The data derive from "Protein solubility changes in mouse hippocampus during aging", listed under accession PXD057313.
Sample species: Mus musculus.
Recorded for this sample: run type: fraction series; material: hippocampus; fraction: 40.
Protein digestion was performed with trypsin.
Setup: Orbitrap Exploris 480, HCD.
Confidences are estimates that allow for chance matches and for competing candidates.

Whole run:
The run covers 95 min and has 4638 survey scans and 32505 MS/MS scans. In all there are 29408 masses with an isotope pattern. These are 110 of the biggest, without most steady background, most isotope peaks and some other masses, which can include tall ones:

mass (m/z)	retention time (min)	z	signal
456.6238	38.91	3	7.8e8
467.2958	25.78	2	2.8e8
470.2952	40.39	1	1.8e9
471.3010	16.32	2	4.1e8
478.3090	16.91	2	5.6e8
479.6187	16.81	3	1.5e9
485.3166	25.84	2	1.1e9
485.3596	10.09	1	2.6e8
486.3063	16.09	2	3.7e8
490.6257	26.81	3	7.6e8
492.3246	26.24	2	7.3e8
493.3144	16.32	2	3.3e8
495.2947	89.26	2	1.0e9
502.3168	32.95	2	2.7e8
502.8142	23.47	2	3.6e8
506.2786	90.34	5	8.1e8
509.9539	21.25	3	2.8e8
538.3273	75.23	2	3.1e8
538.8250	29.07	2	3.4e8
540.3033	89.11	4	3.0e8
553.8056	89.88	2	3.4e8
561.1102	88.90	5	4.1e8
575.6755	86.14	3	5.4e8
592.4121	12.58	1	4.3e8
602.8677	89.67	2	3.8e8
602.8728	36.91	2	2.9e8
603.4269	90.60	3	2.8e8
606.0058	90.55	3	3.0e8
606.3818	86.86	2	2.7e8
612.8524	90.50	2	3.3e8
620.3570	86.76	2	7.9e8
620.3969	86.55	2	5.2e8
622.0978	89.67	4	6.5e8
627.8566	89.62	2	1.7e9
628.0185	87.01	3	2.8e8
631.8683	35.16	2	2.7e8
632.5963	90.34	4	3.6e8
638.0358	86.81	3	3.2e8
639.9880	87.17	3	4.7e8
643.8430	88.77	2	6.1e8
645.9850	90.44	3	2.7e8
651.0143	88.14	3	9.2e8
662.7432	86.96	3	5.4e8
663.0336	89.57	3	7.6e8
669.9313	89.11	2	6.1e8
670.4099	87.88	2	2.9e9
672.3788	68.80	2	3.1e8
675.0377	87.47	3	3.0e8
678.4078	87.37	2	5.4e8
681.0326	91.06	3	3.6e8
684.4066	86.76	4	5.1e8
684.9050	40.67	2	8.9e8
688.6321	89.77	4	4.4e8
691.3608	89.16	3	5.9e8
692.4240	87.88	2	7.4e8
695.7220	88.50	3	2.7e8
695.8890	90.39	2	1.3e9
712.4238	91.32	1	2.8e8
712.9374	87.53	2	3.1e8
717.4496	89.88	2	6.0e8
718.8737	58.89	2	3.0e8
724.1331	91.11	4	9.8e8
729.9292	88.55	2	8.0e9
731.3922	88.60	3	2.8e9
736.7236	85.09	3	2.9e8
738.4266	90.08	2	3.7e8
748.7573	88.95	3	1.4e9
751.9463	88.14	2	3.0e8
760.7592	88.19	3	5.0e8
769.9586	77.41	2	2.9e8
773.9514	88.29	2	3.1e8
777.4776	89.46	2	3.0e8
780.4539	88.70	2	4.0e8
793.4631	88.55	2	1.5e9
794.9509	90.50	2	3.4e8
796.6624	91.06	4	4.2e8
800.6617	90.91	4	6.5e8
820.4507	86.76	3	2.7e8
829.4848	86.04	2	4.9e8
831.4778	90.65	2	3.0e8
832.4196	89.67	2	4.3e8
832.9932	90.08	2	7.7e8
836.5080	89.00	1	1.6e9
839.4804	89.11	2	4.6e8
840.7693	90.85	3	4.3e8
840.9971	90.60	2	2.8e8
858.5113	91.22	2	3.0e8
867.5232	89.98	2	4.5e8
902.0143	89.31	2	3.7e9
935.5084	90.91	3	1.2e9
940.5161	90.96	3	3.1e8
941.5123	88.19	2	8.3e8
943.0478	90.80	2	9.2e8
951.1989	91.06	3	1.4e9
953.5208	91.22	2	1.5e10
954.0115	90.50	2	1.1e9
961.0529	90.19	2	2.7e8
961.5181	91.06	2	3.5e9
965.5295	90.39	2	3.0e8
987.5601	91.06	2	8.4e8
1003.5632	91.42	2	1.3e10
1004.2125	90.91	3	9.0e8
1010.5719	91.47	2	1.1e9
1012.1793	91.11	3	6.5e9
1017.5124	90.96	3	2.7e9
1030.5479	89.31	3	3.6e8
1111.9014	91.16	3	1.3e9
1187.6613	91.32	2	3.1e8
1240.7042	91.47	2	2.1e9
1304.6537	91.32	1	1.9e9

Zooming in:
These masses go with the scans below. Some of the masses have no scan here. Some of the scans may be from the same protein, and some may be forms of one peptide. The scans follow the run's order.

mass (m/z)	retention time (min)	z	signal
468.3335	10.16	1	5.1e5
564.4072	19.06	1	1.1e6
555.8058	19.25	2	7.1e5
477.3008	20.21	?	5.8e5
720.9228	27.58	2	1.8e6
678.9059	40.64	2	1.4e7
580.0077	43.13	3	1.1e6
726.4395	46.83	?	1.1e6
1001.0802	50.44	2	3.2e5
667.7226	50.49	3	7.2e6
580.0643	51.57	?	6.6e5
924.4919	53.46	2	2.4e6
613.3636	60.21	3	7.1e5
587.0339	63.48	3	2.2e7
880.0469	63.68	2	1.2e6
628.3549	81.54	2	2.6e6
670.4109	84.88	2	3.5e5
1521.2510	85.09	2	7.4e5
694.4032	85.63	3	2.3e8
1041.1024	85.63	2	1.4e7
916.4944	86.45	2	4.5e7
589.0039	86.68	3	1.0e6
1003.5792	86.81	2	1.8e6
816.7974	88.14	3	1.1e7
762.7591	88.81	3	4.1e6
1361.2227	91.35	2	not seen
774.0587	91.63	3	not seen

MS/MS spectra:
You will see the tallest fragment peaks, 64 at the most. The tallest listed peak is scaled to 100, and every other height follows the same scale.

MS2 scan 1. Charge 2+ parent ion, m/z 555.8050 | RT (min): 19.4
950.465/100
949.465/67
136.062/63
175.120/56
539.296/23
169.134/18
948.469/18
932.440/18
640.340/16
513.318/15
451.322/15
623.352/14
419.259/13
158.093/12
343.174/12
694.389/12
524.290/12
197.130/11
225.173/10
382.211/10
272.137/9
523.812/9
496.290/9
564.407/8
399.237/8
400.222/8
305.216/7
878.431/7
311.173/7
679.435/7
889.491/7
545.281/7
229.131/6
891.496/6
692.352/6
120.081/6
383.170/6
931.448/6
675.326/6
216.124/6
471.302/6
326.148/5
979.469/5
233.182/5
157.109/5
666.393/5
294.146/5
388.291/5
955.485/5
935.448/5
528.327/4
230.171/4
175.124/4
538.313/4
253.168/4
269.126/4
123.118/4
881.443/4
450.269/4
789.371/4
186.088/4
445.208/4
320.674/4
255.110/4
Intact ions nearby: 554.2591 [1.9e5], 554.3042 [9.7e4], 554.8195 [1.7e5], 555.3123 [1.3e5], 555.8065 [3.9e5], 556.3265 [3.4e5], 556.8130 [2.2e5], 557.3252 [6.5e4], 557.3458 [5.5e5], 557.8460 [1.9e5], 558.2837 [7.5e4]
Candidate sequences:
#1 [TMTpro]-NFGAQNR, 0.75
Interpreted peaks: 120.081 (Imm-F), 157.109 (y1-H2O), 158.093 (y1-NH3), 175.120 (y1), 272.137 (y2-NH3), 305.216 (intact tag), 419.259 (b1), 545.281 (y5), 623.352 (b3), 666.393 (a4), 675.326 (y6-NH3), 692.352 (y6), 694.389 (b4)

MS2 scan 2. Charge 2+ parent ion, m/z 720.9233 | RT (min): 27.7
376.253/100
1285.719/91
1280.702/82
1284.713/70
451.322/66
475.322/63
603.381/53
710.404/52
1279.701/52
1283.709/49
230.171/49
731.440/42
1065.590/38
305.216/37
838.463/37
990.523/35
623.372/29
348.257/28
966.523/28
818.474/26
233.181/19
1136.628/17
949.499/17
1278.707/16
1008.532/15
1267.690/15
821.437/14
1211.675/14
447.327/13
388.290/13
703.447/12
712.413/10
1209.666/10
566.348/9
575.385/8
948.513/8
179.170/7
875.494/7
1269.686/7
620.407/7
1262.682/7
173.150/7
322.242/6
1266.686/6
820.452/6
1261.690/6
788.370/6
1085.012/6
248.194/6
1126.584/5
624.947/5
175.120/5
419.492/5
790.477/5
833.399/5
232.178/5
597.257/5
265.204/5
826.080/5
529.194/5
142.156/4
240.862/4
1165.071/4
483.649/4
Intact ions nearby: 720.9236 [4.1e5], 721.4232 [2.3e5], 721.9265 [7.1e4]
Candidate sequences:
#1 [TMTpro]-AVQQSGDK[TMTpro], 0.99
Interpreted peaks: 305.216 (intact tag), 348.257 (a1), 376.253 (b1), 447.327 (a2), 451.322 (y1), 475.322 (b2), 566.348 (y2), 575.385 (a3), 603.381 (b3), 623.372 (y3), 703.447 (a4), 710.404 (y4), 712.413 (p-NH3(2+)), 731.440 (b4), 790.477 (a5), 818.474 (b5), 820.452 (y5-H2O), 821.437 (y5-NH3), 838.463 (y5), 875.494 (b6), 948.513 (y6-H2O), 949.499 (y6-NH3), 966.523 (y6), 990.523 (b7), 1065.590 (y7)

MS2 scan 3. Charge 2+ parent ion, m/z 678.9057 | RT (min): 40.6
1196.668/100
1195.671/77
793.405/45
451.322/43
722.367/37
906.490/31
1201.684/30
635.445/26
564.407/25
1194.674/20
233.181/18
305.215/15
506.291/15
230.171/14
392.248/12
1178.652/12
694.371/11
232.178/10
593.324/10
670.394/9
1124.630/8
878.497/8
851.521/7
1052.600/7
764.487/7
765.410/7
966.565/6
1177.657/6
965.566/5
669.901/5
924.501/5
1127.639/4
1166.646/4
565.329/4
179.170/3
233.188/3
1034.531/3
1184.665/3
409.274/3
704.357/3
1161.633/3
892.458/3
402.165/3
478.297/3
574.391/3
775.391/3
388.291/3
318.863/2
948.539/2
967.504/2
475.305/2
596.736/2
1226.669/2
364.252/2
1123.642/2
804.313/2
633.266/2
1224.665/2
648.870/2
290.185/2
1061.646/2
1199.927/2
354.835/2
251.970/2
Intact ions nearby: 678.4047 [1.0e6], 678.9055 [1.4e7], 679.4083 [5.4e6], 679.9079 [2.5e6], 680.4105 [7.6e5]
Candidate sequences:
#1 [TMTpro]-SNSEALK[TMTpro], 0.99
Interpreted peaks: 305.215 (intact tag), 364.252 (a1), 392.248 (b1), 402.165 (int. NSEA), 451.322 (y1), 478.297 (a2), 506.291 (b2), 564.407 (y2), 565.329 (a3), 593.324 (b3), 635.445 (y3), 669.901 (p-H2O(2+)), 670.394 (p-NH3(2+)), 694.371 (a4), 704.357 (b4-H2O), 722.367 (b4), 764.487 (y4), 765.410 (a5), 775.391 (b5-H2O), 793.405 (b5), 851.521 (y5), 878.497 (a6), 906.490 (b6), 948.539 (y6-NH3), 965.566 (y6), 966.565 (y6+i)

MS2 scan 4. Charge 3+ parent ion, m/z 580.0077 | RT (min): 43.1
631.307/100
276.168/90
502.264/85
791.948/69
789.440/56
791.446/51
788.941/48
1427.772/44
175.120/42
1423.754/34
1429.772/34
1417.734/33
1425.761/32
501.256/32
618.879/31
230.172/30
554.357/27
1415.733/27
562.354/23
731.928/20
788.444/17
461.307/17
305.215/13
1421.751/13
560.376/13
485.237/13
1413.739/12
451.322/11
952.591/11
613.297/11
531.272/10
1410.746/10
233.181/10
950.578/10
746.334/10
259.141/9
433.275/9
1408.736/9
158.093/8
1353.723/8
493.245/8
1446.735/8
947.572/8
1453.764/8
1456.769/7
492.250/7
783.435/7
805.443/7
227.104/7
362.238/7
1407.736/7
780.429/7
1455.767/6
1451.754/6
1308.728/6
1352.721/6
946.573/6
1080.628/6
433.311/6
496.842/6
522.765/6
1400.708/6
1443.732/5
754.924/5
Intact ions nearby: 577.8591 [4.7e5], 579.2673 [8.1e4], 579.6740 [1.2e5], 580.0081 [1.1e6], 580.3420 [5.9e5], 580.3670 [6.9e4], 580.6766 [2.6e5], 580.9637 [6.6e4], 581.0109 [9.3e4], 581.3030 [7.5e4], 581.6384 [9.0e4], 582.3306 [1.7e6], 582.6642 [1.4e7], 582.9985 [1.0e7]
Candidate sequences:
#1 [TMTpro]-GVVK[TMTpro]DEPETR, 0.99
Interpreted peaks: 158.093 (y1-NH3), 175.120 (y1), 259.141 (y2-NH3), 276.168 (y2), 305.215 (intact tag), 362.238 (b1), 433.311 (a2), 461.307 (b2), 485.237 (y4-NH3), 496.842 (b4(2+)), 502.264 (y4), 554.357 (b5(2+)), 560.376 (b3), 613.297 (y5-H2O), 618.879 (b6(2+)), 631.307 (y5), 731.928 (b8(2+)), 746.334 (y6)

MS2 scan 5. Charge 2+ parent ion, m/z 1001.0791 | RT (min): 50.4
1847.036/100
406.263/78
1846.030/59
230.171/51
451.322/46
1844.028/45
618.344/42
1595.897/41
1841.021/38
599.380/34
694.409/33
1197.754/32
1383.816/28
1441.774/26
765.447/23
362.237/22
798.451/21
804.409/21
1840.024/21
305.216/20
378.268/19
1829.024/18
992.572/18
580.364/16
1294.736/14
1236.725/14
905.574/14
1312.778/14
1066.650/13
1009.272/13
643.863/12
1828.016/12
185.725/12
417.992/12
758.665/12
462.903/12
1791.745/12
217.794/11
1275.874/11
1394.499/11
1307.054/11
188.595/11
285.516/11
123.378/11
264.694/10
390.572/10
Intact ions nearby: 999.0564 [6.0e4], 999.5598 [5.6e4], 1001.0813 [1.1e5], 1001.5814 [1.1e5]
Candidate sequences:
#1 [TMTpro]-TPDADK[TMTpro]ANEK[TMTpro], 0.99
Interpreted peaks: 305.216 (intact tag), 378.268 (a1), 406.263 (b1), 451.322 (y1), 580.364 (y2), 599.380 (y5(2+)), 618.344 (b3), 694.409 (y3), 765.447 (y4), 798.451 (y9(2+)), 804.409 (b5), 992.572 (p-NH3(2+)), 1197.754 (y5), 1236.725 (b6), 1312.778 (y6), 1383.816 (y7), 1595.897 (y9)

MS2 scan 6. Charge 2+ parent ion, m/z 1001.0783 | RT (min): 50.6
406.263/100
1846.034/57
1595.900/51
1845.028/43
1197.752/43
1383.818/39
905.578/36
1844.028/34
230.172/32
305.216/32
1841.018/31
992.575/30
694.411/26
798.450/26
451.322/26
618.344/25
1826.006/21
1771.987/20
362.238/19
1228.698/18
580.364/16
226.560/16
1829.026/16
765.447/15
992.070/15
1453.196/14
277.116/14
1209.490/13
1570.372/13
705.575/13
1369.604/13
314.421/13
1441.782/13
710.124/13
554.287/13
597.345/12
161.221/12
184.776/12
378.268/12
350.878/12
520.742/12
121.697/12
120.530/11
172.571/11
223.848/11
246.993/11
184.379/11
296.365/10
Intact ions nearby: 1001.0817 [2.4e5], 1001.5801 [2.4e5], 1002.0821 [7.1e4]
The same precursor as scan 5 and at about the same time. Shared peaks include scan 5's y1, y2, y3, y4, y5, y7, y9 and y9(2+).
Candidate sequences:
#1 [TMTpro]-TPDADK[TMTpro]ANEK[TMTpro], 0.99
Interpreted peaks: 305.216 (intact tag), 378.268 (a1), 406.263 (b1), 451.322 (y1), 580.364 (y2), 618.344 (b3), 694.411 (y3), 765.447 (y4), 798.450 (y9(2+)), 992.070 (p-H2O(2+)), 992.575 (p-NH3(2+)), 1197.752 (y5), 1383.818 (y7), 1595.900 (y9)

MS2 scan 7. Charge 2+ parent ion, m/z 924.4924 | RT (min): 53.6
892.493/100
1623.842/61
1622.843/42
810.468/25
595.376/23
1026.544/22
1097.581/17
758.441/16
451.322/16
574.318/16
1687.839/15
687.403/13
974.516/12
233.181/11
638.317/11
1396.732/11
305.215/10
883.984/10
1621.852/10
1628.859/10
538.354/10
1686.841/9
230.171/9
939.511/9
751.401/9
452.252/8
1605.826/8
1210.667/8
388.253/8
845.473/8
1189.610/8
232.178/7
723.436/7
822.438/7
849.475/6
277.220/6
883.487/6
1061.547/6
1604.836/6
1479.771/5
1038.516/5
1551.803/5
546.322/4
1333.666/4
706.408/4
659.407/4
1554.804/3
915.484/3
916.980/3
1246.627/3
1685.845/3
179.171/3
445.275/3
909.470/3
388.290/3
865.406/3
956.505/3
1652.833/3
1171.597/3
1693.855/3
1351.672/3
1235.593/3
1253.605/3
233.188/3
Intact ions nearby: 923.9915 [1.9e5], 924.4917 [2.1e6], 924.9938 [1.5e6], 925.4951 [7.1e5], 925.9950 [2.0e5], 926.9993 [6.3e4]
Candidate sequences:
#1 [TMTpro]-M[Oxidation]GELASESQGSK[TMTpro], 0.99
Interpreted peaks: 305.215 (intact tag), 445.275 (b2-CH4SO), 451.322 (y1), 452.252 (b1), 538.354 (y2), 574.318 (b3-CH4SO), 595.376 (y3), 638.317 (b3), 687.403 (b4-CH4SO), 706.408 (y4-NH3), 723.436 (y4), 751.401 (b4), 758.441 (b5-CH4SO), 810.468 (y5), 822.438 (b5), 845.473 (b6-CH4SO), 892.493 (p-CH4SO(2+)), 909.470 (b6), 915.484 (p-H2O(2+)), 939.511 (y6), 974.516 (b7-CH4SO), 1026.544 (y7), 1038.516 (b7), 1061.547 (b8-CH4SO), 1097.581 (y8), 1189.610 (b9-CH4SO), 1210.667 (y9), 1235.593 (b9-H2O), 1246.627 (b10-CH4SO), 1253.605 (b9), 1333.666 (b11-CH4SO), 1396.732 (y11)

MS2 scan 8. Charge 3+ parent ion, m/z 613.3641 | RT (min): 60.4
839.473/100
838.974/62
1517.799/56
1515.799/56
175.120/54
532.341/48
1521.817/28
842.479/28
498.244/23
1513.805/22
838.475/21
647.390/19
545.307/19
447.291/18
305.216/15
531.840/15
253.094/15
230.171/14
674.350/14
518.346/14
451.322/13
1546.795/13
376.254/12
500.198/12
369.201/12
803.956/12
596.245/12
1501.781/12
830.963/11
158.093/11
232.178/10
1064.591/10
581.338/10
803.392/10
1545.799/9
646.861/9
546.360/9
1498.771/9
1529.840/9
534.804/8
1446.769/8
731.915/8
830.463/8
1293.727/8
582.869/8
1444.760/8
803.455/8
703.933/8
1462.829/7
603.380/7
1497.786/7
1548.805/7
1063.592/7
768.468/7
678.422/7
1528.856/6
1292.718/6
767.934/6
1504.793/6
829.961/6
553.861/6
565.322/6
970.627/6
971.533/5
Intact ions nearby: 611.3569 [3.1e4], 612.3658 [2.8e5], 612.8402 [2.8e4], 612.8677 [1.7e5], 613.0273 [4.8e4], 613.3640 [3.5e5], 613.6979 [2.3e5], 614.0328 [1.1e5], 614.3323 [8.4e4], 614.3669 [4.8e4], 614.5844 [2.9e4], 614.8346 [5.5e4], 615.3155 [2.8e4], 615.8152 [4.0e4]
Candidate sequences:
#1 [TMTpro]-AAVGK[TMTpro]EEIQER, 0.99
Interpreted peaks: 158.093 (y1-NH3), 175.120 (y1), 305.216 (intact tag), 376.254 (b1), 447.291 (b2), 518.346 (b5(2+)), 545.307 (y4), 546.360 (b3), 582.869 (b6(2+)), 603.380 (b4), 646.861 (y8(2+)), 647.390 (b7(2+)), 674.350 (y5), 703.933 (b8(2+)), 731.915 (y10(2+)), 803.392 (y6), 1292.718 (y8), 1293.727 (y8+i), 1462.829 (y10)

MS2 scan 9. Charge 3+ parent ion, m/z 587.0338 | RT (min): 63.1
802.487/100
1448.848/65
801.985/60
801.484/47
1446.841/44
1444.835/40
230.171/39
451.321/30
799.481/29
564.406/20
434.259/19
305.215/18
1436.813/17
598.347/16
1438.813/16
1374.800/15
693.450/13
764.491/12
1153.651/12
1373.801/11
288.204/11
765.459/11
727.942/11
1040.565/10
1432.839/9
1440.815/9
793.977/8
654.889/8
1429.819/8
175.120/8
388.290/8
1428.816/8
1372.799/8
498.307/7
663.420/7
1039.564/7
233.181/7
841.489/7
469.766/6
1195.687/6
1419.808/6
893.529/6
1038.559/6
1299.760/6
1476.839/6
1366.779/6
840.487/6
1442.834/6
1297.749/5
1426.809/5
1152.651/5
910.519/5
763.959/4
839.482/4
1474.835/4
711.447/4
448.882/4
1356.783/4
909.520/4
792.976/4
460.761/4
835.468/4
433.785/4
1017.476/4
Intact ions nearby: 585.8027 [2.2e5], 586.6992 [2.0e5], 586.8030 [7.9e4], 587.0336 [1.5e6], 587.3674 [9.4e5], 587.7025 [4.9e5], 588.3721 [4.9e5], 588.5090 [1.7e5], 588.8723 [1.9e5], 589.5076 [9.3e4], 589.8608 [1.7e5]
Candidate sequences:
#1 [TMTpro]-EK[TMTpro]EAELK[TMTpro], 0.99
Interpreted peaks: 305.215 (intact tag), 433.785 (b2(2+)), 434.259 (b1), 451.321 (y1), 498.307 (b3(2+)), 564.406 (y2), 598.347 (b5(2+)), 654.889 (b6(2+)), 663.420 (y6(2+)), 693.450 (y3), 764.491 (y4), 893.529 (y5), 1195.687 (b5)

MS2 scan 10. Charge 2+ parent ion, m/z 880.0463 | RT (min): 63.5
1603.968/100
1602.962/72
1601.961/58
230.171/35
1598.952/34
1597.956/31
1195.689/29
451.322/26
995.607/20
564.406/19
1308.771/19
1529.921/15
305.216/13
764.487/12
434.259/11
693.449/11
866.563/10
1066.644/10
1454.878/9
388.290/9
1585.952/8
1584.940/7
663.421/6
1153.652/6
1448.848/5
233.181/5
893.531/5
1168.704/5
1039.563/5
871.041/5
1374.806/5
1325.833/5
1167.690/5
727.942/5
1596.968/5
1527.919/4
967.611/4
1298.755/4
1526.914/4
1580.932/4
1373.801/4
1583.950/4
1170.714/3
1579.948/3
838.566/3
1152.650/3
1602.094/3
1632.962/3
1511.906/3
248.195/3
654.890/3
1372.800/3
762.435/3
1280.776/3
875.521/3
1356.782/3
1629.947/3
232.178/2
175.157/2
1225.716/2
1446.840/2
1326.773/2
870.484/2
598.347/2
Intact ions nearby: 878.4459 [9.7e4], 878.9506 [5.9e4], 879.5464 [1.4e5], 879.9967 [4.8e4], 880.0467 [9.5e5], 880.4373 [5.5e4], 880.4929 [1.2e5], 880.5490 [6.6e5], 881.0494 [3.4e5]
The same neutral mass as scan 9, in a different charge state and at about the same time. Recurring here: that scan's b5(2+), b6(2+), y1, y2, y3, y4, y5 and y6(2+).
Candidate sequences:
#1 [TMTpro]-EK[TMTpro]EAELK[TMTpro], 0.99
Interpreted peaks: 305.216 (intact tag), 434.259 (b1), 451.322 (y1), 564.406 (y2), 598.347 (b5(2+)), 654.890 (b6(2+)), 663.421 (y6(2+)), 693.449 (y3), 762.435 (int. K[TMTpro]EAE), 764.487 (y4), 838.566 (a2), 866.563 (b2), 871.041 (p-H2O(2+)), 875.521 (y5-H2O), 893.531 (y5), 967.611 (a3), 995.607 (b3), 1066.644 (b4), 1167.690 (a5), 1168.704 (a5+i), 1195.689 (b5), 1280.776 (a6), 1308.771 (b6), 1325.833 (y6)

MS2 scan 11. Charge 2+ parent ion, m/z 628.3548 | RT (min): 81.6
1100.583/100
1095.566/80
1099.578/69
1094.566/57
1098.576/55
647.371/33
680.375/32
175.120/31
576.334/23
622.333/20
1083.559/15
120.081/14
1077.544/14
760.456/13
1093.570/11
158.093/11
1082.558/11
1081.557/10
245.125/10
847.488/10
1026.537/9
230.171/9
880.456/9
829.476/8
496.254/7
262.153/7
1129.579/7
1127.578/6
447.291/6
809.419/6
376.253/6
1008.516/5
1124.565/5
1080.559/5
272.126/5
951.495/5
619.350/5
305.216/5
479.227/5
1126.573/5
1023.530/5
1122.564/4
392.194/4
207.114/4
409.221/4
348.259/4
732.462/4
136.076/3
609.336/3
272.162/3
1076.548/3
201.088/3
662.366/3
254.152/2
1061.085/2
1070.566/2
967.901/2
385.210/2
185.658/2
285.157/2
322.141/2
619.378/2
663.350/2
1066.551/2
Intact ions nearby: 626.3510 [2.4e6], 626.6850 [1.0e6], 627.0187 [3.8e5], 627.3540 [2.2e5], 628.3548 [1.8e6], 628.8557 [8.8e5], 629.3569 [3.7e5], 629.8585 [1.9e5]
Candidate sequences:
#1 [TMTpro]-AAEAISFSR, 0.99
Interpreted peaks: 120.081 (Imm-F), 158.093 (y1-NH3), 175.120 (y1), 245.125 (y2-NH3), 254.152 (int. AIS-H2O), 262.153 (y2), 272.126 (int. AEA), 272.162 (int. AIS), 305.216 (intact tag), 322.141 (int. SFS), 348.259 (a1), 376.253 (b1), 385.210 (int. AEAI), 392.194 (y3-NH3), 409.221 (y3), 447.291 (b2), 479.227 (y4-NH3), 496.254 (y4), 576.334 (b3), 609.336 (y5), 619.350 (p-H2O(2+)), 619.378 (a4), 647.371 (b4), 662.366 (y6-H2O), 663.350 (y6-NH3), 680.375 (y6), 732.462 (a5), 760.456 (b5), 809.419 (y7), 829.476 (b6-H2O), 847.488 (b6), 880.456 (y8)

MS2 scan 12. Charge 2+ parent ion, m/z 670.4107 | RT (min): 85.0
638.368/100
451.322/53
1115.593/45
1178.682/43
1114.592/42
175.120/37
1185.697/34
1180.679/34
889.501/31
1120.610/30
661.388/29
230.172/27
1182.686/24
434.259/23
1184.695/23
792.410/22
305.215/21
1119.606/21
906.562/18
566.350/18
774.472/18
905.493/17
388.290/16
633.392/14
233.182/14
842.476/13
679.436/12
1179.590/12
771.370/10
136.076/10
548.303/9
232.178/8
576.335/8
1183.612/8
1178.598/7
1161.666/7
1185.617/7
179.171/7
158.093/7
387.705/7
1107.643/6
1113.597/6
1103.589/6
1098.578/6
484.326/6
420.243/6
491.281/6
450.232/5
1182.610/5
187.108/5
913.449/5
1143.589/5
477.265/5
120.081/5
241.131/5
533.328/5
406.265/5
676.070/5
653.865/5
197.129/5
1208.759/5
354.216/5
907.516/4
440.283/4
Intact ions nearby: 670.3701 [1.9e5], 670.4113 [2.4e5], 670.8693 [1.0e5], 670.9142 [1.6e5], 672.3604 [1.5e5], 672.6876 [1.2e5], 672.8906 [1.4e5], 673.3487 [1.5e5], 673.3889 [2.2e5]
Candidate sequences:
#1 [TMTpro]-EGGLLDK[TMTpro], 0.80
#2 [TMTpro]-EGGLIDK[TMTpro], 0.20
Mass alone cannot separate the I and L versions.
Interpreted peaks, taking the likeliest candidate: 305.215 (intact tag), 406.265 (a1), 434.259 (b1), 451.322 (y1), 491.281 (b2), 548.303 (b3), 566.350 (y2), 633.392 (a4), 661.388 (b4), 679.436 (y3), 774.472 (b5), 889.501 (b6), 906.562 (y6)

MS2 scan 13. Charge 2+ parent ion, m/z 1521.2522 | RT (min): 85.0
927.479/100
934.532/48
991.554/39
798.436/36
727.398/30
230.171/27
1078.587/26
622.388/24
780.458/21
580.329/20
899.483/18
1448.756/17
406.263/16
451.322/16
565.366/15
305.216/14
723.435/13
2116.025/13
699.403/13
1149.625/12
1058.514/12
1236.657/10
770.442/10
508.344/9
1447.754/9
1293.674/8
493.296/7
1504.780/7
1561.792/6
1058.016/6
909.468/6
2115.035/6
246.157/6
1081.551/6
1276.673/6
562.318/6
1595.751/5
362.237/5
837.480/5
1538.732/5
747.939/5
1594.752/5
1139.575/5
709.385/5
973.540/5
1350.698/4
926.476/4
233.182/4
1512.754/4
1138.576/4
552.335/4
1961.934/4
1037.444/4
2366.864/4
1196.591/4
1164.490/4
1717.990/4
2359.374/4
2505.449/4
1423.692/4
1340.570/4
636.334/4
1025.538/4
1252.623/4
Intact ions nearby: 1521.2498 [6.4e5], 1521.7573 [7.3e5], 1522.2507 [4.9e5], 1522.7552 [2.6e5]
Candidate sequences:
#1 [TMTpro]-TSSFAEPGGGGGGGGGGPGGSASGPGGTGGGK[TMTpro], 0.99
Interpreted peaks: 305.216 (intact tag), 406.263 (b1), 451.322 (y1), 493.296 (b2), 508.344 (y2), 552.335 (a3), 562.318 (b3-H2O), 565.366 (y3), 580.329 (b3), 622.388 (y4), 699.403 (a4), 709.385 (b4-H2O), 723.435 (y5), 727.398 (b4), 770.442 (a5), 780.458 (y6), 798.436 (b5), 837.480 (y7), 899.483 (a6), 909.468 (b6-H2O), 927.479 (b6), 934.532 (y8), 973.540 (y9-H2O), 991.554 (y9), 1058.016 (y26(2+)), 1058.514 (y26(2+)+i), 1078.587 (y10), 1081.551 (b8), 1138.576 (b9), 1139.575 (b9+i), 1149.625 (y11), 1236.657 (y12), 1252.623 (b11), 1293.674 (y13), 1350.698 (y14), 1423.692 (b14), 1447.754 (y15), 1504.780 (y16), 1561.792 (y17), 1594.752 (b17), 1595.751 (b17+i), 2115.035 (y26), 2116.025 (y26+i)

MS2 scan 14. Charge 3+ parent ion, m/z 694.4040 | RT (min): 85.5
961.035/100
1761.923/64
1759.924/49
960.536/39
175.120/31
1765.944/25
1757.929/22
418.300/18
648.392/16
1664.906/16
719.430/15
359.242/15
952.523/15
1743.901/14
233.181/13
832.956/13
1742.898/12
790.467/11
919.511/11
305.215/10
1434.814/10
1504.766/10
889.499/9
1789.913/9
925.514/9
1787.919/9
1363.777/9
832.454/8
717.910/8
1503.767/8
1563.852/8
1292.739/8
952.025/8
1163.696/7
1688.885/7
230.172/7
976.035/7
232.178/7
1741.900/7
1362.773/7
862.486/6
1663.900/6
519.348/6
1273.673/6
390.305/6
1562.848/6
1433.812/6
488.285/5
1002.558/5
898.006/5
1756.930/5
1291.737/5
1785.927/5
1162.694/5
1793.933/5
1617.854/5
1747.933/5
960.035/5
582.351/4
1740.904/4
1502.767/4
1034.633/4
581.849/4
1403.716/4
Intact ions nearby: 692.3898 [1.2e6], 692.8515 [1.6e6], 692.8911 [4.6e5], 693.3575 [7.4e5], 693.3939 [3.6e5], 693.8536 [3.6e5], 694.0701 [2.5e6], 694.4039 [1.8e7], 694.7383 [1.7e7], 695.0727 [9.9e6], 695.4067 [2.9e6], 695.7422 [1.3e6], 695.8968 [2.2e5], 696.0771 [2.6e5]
Candidate sequences:
#1 [TMTpro]-LTEAAEQNK[TMTpro]EAIR, 0.99
Interpreted peaks: 175.120 (y1), 305.215 (intact tag), 359.242 (y3), 390.305 (a1), 418.300 (b1), 488.285 (y4), 519.348 (b2), 581.849 (y7(2+)), 582.351 (y7(2+)+i), 648.392 (b3), 719.430 (b4), 790.467 (b5), 832.454 (y12(2+)), 832.956 (y12(2+)+i), 919.511 (b6), 1034.633 (y6), 1162.694 (y7), 1291.737 (y8), 1292.739 (y8+i), 1362.773 (y9), 1363.777 (y9+i), 1433.812 (y10), 1562.848 (y11), 1563.852 (y11+i), 1663.900 (y12)

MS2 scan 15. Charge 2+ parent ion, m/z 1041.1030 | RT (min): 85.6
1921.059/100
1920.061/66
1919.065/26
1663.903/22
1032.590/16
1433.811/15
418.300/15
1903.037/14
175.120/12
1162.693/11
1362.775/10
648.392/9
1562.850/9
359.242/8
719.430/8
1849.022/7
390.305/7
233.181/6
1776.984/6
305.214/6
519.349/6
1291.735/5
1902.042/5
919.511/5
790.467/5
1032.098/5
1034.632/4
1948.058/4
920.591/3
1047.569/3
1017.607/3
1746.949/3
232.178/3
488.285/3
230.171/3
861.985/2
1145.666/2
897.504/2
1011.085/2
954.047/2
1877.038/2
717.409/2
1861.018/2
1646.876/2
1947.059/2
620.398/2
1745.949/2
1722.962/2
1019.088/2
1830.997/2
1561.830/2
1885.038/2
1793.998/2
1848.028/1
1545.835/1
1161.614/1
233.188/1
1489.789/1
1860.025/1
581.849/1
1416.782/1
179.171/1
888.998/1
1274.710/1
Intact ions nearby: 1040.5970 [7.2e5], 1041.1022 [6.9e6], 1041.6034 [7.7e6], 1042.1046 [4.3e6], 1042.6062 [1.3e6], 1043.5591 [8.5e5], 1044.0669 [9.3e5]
The same neutral mass as scan 14, in a different charge state and at about the same time. Recurring here: that scan's y6, y7, y7(2+), y8, y9, y10, y11 and y12.
Candidate sequences:
#1 [TMTpro]-LTEAAEQNK[TMTpro]EAIR, 0.99
Interpreted peaks: 175.120 (y1), 305.214 (intact tag), 359.242 (y3), 390.305 (a1), 418.300 (b1), 488.285 (y4), 519.349 (b2), 581.849 (y7(2+)), 620.398 (a3), 648.392 (b3), 717.409 (y10(2+)), 719.430 (b4), 790.467 (b5), 861.985 (b10(2+)), 888.998 (b11-NH3(2+)), 897.504 (b11(2+)), 919.511 (b6), 920.591 (y5), 954.047 (b12(2+)), 1017.607 (y6-NH3), 1032.098 (p-H2O(2+)), 1032.590 (p-NH3(2+)), 1034.632 (y6), 1047.569 (b7), 1145.666 (y7-NH3), 1161.614 (b8), 1162.693 (y7), 1274.710 (y8-NH3), 1291.735 (y8), 1362.775 (y9), 1416.782 (y10-NH3), 1433.811 (y10), 1545.835 (y11-NH3), 1562.850 (y11), 1646.876 (y12-NH3), 1663.903 (y12), 1722.962 (b10), 1776.984 (b11-NH3), 1793.998 (b11)

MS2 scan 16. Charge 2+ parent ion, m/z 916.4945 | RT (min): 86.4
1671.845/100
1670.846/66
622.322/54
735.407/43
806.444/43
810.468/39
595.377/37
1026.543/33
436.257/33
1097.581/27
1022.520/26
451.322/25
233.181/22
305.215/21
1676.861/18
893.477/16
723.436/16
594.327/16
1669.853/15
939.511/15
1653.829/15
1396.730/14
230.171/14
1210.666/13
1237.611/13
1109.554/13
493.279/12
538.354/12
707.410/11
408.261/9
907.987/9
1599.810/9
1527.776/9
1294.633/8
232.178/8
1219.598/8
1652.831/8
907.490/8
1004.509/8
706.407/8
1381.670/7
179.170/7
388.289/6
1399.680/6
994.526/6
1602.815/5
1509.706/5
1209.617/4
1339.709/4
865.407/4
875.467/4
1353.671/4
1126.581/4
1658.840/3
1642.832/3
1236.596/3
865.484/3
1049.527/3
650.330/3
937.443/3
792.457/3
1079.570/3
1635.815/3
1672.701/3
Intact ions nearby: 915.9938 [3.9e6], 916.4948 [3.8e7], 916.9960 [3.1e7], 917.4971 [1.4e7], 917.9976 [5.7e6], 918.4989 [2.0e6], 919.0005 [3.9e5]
Compared with scan 7, the neutral mass is about 16.00 Da lighter. The peaks in common include scan 7's y3, y4, y5, y6, y7, y8, y9 and y11. Moved by the same mass: that scan's b1 to 436.257, b3 to 622.322, b4 to 735.407, b5 to 806.444, b6 to 893.477.
Candidate sequences:
#1 [TMTpro]-MGELASESQGSK[TMTpro], 0.99
Interpreted peaks: 305.215 (intact tag), 408.261 (a1), 436.257 (b1), 451.322 (y1), 493.279 (b2), 538.354 (y2), 594.327 (a3), 595.377 (y3), 622.322 (b3), 706.407 (y4-NH3), 707.410 (a4), 723.436 (y4), 735.407 (b4), 792.457 (y5-H2O), 806.444 (b5), 810.468 (y5), 865.484 (a6), 875.467 (b6-H2O), 893.477 (b6), 907.490 (p-H2O(2+)), 907.987 (p-NH3(2+)), 939.511 (y6), 994.526 (a7), 1004.509 (b7-H2O), 1022.520 (b7), 1026.543 (y7), 1079.570 (y8-H2O), 1097.581 (y8), 1109.554 (b8), 1209.617 (a9), 1210.666 (y9), 1219.598 (b9-H2O), 1237.611 (b9), 1294.633 (b10), 1339.709 (y10), 1353.671 (a11), 1381.670 (b11), 1396.730 (y11)

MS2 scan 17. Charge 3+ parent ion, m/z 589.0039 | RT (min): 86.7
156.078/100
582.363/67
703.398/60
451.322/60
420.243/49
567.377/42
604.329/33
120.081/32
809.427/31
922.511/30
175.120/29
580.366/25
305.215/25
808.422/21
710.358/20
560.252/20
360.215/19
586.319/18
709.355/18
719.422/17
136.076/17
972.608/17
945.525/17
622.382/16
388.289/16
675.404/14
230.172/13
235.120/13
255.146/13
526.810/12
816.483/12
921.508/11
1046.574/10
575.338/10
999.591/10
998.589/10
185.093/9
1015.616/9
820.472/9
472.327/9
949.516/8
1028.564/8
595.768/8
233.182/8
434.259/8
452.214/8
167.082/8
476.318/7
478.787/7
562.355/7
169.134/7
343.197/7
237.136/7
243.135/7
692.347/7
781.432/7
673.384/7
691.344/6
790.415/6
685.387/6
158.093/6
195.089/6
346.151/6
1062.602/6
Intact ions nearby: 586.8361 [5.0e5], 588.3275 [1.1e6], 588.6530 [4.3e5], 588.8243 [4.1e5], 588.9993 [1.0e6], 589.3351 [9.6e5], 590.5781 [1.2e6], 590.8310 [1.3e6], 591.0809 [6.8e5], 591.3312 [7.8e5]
Candidate sequences:
#1 [TMTpro]-DPSVIETHMK[TMTpro], 0.99
Interpreted peaks: 305.215 (intact tag), 360.215 (y3(2+)), 420.243 (b1), 451.322 (y1), 582.363 (y2), 586.319 (b3-H2O), 604.329 (b3), 673.384 (y9(2+)), 675.404 (a4), 685.387 (b4-H2O), 703.398 (b4), 719.422 (y3), 816.483 (b5), 820.472 (y4), 945.525 (b6), 949.516 (y5), 1028.564 (b7-H2O), 1046.574 (b7), 1062.602 (y6)

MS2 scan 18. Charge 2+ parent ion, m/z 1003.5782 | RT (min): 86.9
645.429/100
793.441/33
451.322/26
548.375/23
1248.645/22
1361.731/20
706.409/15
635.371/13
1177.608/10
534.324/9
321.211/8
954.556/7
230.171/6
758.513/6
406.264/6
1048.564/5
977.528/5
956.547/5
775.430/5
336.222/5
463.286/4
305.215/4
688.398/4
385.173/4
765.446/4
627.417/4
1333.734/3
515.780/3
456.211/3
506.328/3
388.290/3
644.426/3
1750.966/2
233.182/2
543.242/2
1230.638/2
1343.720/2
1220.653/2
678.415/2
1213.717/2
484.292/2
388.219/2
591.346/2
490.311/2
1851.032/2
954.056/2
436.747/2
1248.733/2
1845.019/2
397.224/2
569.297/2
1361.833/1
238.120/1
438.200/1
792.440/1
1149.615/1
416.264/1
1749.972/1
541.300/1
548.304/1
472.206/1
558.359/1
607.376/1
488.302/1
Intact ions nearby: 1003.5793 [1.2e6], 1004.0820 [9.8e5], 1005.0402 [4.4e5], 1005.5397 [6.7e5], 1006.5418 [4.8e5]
Candidate sequences:
#1 [TMTpro]-TGATASPSAEALPPK[TMTpro], 0.99
Interpreted peaks: 305.215 (intact tag), 385.173 (int. PSAE), 406.264 (b1), 451.322 (y1), 456.211 (int. PSAEA), 463.286 (b2), 506.328 (a3), 534.324 (b3), 548.375 (y2), 569.297 (int. PSAEAL), 607.376 (a4), 627.417 (y3-H2O), 635.371 (b4), 645.429 (y3), 678.415 (a5), 688.398 (b5-H2O), 706.409 (b5), 758.513 (y4), 765.446 (a6), 775.430 (b6-H2O), 792.440 (y14-NH3(2+)), 793.441 (b6), 977.528 (b8), 1048.564 (b9), 1149.615 (a10), 1177.608 (b10), 1213.717 (y9), 1220.653 (a11), 1230.638 (b11-H2O), 1248.645 (b11), 1333.734 (a12), 1343.720 (b12-H2O), 1361.731 (b12)

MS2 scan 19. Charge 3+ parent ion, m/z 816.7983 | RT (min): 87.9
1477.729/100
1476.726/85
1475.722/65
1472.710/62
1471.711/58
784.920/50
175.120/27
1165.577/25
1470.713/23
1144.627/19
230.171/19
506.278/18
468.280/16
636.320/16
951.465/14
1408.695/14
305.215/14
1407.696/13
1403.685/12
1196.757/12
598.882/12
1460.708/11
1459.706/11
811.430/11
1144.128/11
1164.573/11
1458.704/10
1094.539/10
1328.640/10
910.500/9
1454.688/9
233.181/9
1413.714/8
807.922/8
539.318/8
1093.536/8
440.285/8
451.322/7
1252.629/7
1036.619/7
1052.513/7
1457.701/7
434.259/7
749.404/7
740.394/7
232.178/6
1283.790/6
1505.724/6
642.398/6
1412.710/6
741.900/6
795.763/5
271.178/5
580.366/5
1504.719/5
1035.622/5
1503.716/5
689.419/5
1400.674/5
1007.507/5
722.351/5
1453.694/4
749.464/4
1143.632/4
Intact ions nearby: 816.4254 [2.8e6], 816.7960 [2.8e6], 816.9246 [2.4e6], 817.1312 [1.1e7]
Candidate sequences:
#1 [TMTpro]-ESDLSDTLSPSK[TMTpro]EK[TMTpro], 0.90
Interpreted peaks: 305.215 (intact tag), 434.259 (b1), 451.322 (y1), 580.366 (y2), 598.882 (y5(2+)), 636.320 (b3), 642.398 (y6(2+)), 749.404 (b4), 749.464 (y8(2+)), 951.465 (b6), 1052.513 (b7), 1196.757 (y5), 1252.629 (b9), 1283.790 (y6)
Another precursor seems to contribute: [TMTpro]-YASNAVSESMIR [z=2] - 175.120 (y1), 506.278 (y4), 539.318 (b2), 722.351 (y6), 740.394 (b4), 811.430 (b5), 910.500 (b6), 1093.536 (y10), 1164.573 (y11)

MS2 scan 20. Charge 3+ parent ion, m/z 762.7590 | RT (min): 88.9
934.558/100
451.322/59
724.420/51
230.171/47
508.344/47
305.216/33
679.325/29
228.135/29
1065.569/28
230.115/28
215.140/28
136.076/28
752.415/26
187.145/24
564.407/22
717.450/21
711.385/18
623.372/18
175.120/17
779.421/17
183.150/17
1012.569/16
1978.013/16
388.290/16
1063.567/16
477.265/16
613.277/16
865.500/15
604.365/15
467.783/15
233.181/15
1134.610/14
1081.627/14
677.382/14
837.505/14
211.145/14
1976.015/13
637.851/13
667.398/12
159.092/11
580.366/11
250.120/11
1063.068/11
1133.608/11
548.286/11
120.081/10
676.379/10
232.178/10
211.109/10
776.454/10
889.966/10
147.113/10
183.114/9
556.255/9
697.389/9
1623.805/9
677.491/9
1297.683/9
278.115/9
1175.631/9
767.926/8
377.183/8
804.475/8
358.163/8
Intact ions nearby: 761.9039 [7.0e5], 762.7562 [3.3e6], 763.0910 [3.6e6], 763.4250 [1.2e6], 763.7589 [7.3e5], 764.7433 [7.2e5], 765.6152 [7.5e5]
Candidate sequences:
#1 [TMTpro]-GDSDK[TMTpro]YFIEDGK[TMTpro], 0.99
Interpreted peaks: 120.081 (Imm-F), 136.076 (Imm-Y), 305.216 (intact tag), 358.163 (int. IED), 451.322 (y1), 477.265 (b2), 508.344 (y2), 623.372 (y3), 637.851 (b6(2+)), 679.325 (b4), 711.385 (b7(2+)), 752.415 (y4), 767.926 (b8(2+)), 804.475 (y8(2+)), 865.500 (y5), 889.966 (b10(2+)), 1012.569 (y6), 1175.631 (y7)

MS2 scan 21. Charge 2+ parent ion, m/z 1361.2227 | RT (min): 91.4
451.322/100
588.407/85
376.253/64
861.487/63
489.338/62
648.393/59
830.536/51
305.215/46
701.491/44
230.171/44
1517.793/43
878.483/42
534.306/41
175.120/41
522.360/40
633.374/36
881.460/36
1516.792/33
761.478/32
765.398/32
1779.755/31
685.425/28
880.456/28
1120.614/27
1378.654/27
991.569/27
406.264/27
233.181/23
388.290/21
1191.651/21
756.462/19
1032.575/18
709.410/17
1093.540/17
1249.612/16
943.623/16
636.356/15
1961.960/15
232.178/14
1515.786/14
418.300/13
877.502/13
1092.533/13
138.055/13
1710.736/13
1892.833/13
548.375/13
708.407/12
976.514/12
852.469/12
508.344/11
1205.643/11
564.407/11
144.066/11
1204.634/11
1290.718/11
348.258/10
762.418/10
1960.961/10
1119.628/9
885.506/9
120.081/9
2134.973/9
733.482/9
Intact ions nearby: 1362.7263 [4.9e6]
Candidate sequences:
#1 [TMTpro]-TTEQLIEAVNNGDFEAYAK[TMTpro], 0.99
Interpreted peaks: 120.081 (Imm-F), 305.215 (intact tag), 406.264 (b1), 451.322 (y1), 522.360 (y2), 636.356 (b3), 685.425 (y3), 756.462 (y4), 877.502 (b5), 885.506 (y5), 1032.575 (y6), 1119.628 (b7), 1204.634 (y8), 1205.643 (y8+i)

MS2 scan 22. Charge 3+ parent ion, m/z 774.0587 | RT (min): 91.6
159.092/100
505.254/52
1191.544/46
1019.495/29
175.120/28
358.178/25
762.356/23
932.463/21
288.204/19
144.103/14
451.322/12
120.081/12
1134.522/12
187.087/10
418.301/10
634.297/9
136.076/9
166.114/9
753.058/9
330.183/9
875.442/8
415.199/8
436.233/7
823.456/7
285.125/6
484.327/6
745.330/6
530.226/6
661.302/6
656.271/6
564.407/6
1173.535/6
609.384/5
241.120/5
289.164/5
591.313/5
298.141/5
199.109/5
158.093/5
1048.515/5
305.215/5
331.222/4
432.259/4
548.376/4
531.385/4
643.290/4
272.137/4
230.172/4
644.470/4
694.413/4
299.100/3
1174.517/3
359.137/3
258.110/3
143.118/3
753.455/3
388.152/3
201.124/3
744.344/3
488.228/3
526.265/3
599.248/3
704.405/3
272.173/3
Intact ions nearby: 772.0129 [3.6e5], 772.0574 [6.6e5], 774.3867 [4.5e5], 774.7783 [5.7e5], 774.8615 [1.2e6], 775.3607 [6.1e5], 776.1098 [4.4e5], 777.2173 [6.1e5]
Candidate sequences:
#1 [TMTpro]-LFEELAM[Oxidation]DVYDEVDRR, 0.50
Interpreted peaks: 120.081 (Imm-F), 136.076 (Imm-Y), 158.093 (y1-NH3), 166.114 (y2(2+)), 175.120 (y1), 305.215 (intact tag), 331.222 (y2), 418.301 (b1), 526.265 (y8(2+)), 694.413 (b3), 823.456 (b4)

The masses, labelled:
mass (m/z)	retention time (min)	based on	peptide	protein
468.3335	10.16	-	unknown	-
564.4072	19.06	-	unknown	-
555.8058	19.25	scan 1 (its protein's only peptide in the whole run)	[TMTpro]-NFGAQNR (uncertain)	Heatr1, if the peptide is right (rests on one peptide)
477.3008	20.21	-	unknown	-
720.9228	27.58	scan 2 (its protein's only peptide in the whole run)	[TMTpro]-AVQQSGDK[TMTpro]	UPF0729 protein C18orf32 homolog (Q91WE4) (rests on one peptide)
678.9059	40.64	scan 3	[TMTpro]-SNSEALK[TMTpro]	Mink1
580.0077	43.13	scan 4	[TMTpro]-GVVK[TMTpro]DEPETR	Igf1r
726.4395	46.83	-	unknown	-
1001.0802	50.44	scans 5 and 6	[TMTpro]-TPDADK[TMTpro]ANEK[TMTpro]	Hsph1
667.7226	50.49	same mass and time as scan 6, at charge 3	[TMTpro]-TPDADK[TMTpro]ANEK[TMTpro]	Hsph1
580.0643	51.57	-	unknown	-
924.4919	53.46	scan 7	[TMTpro]-M[Oxidation]GELASESQGSK[TMTpro]	Baiap2
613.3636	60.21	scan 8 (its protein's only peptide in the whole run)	[TMTpro]-AAVGK[TMTpro]EEIQER	Spta1 (rests on one peptide)
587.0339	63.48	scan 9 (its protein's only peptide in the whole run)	[TMTpro]-EK[TMTpro]EAELK[TMTpro]	Septin6 (or a close relative) (rests on one peptide)
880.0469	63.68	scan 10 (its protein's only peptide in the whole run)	[TMTpro]-EK[TMTpro]EAELK[TMTpro]	Septin6 (or a close relative) (rests on one peptide)
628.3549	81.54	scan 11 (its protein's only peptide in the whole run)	[TMTpro]-AAEAISFSR	Spg7 (rests on one peptide)
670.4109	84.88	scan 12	[TMTpro]-EGGLLDK[TMTpro] (I or L uncertain)	Igf1r (or a close relative)
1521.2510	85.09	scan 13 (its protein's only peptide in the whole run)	[TMTpro]-TSSFAEPGGGGGGGGGGPGGSASGPGGTGGGK[TMTpro]	Gsk3a (rests on one peptide)
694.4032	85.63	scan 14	[TMTpro]-LTEAAEQNK[TMTpro]EAIR	Nefm
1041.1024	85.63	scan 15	[TMTpro]-LTEAAEQNK[TMTpro]EAIR	Nefm
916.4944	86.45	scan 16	[TMTpro]-MGELASESQGSK[TMTpro]	Baiap2
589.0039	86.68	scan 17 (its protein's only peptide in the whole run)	[TMTpro]-DPSVIETHMK[TMTpro]	Manea (rests on one peptide)
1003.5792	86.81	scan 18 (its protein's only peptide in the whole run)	[TMTpro]-TGATASPSAEALPPK[TMTpro]	Akap1 (rests on one peptide)
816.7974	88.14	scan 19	[TMTpro]-ESDLSDTLSPSK[TMTpro]EK[TMTpro]	Slmap
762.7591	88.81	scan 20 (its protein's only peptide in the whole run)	[TMTpro]-GDSDK[TMTpro]YFIEDGK[TMTpro]	L1cam (rests on one peptide)
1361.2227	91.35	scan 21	[TMTpro]-TTEQLIEAVNNGDFEAYAK[TMTpro]	Camk2b
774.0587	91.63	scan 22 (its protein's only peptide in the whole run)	[TMTpro]-LFEELAM[Oxidation]DVYDEVDRR (uncertain)	Git1 (or a close relative), if the peptide is right (rests on one peptide)

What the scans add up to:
- Scans 4 and 12: 2 peptides of Insulin-like growth factor 1 receptor (Igf1r, Q60751). These scans cover residues 1021-1030 and 1229-1235 of its 1373 residues. 1 of the peptides could also come from a close relative.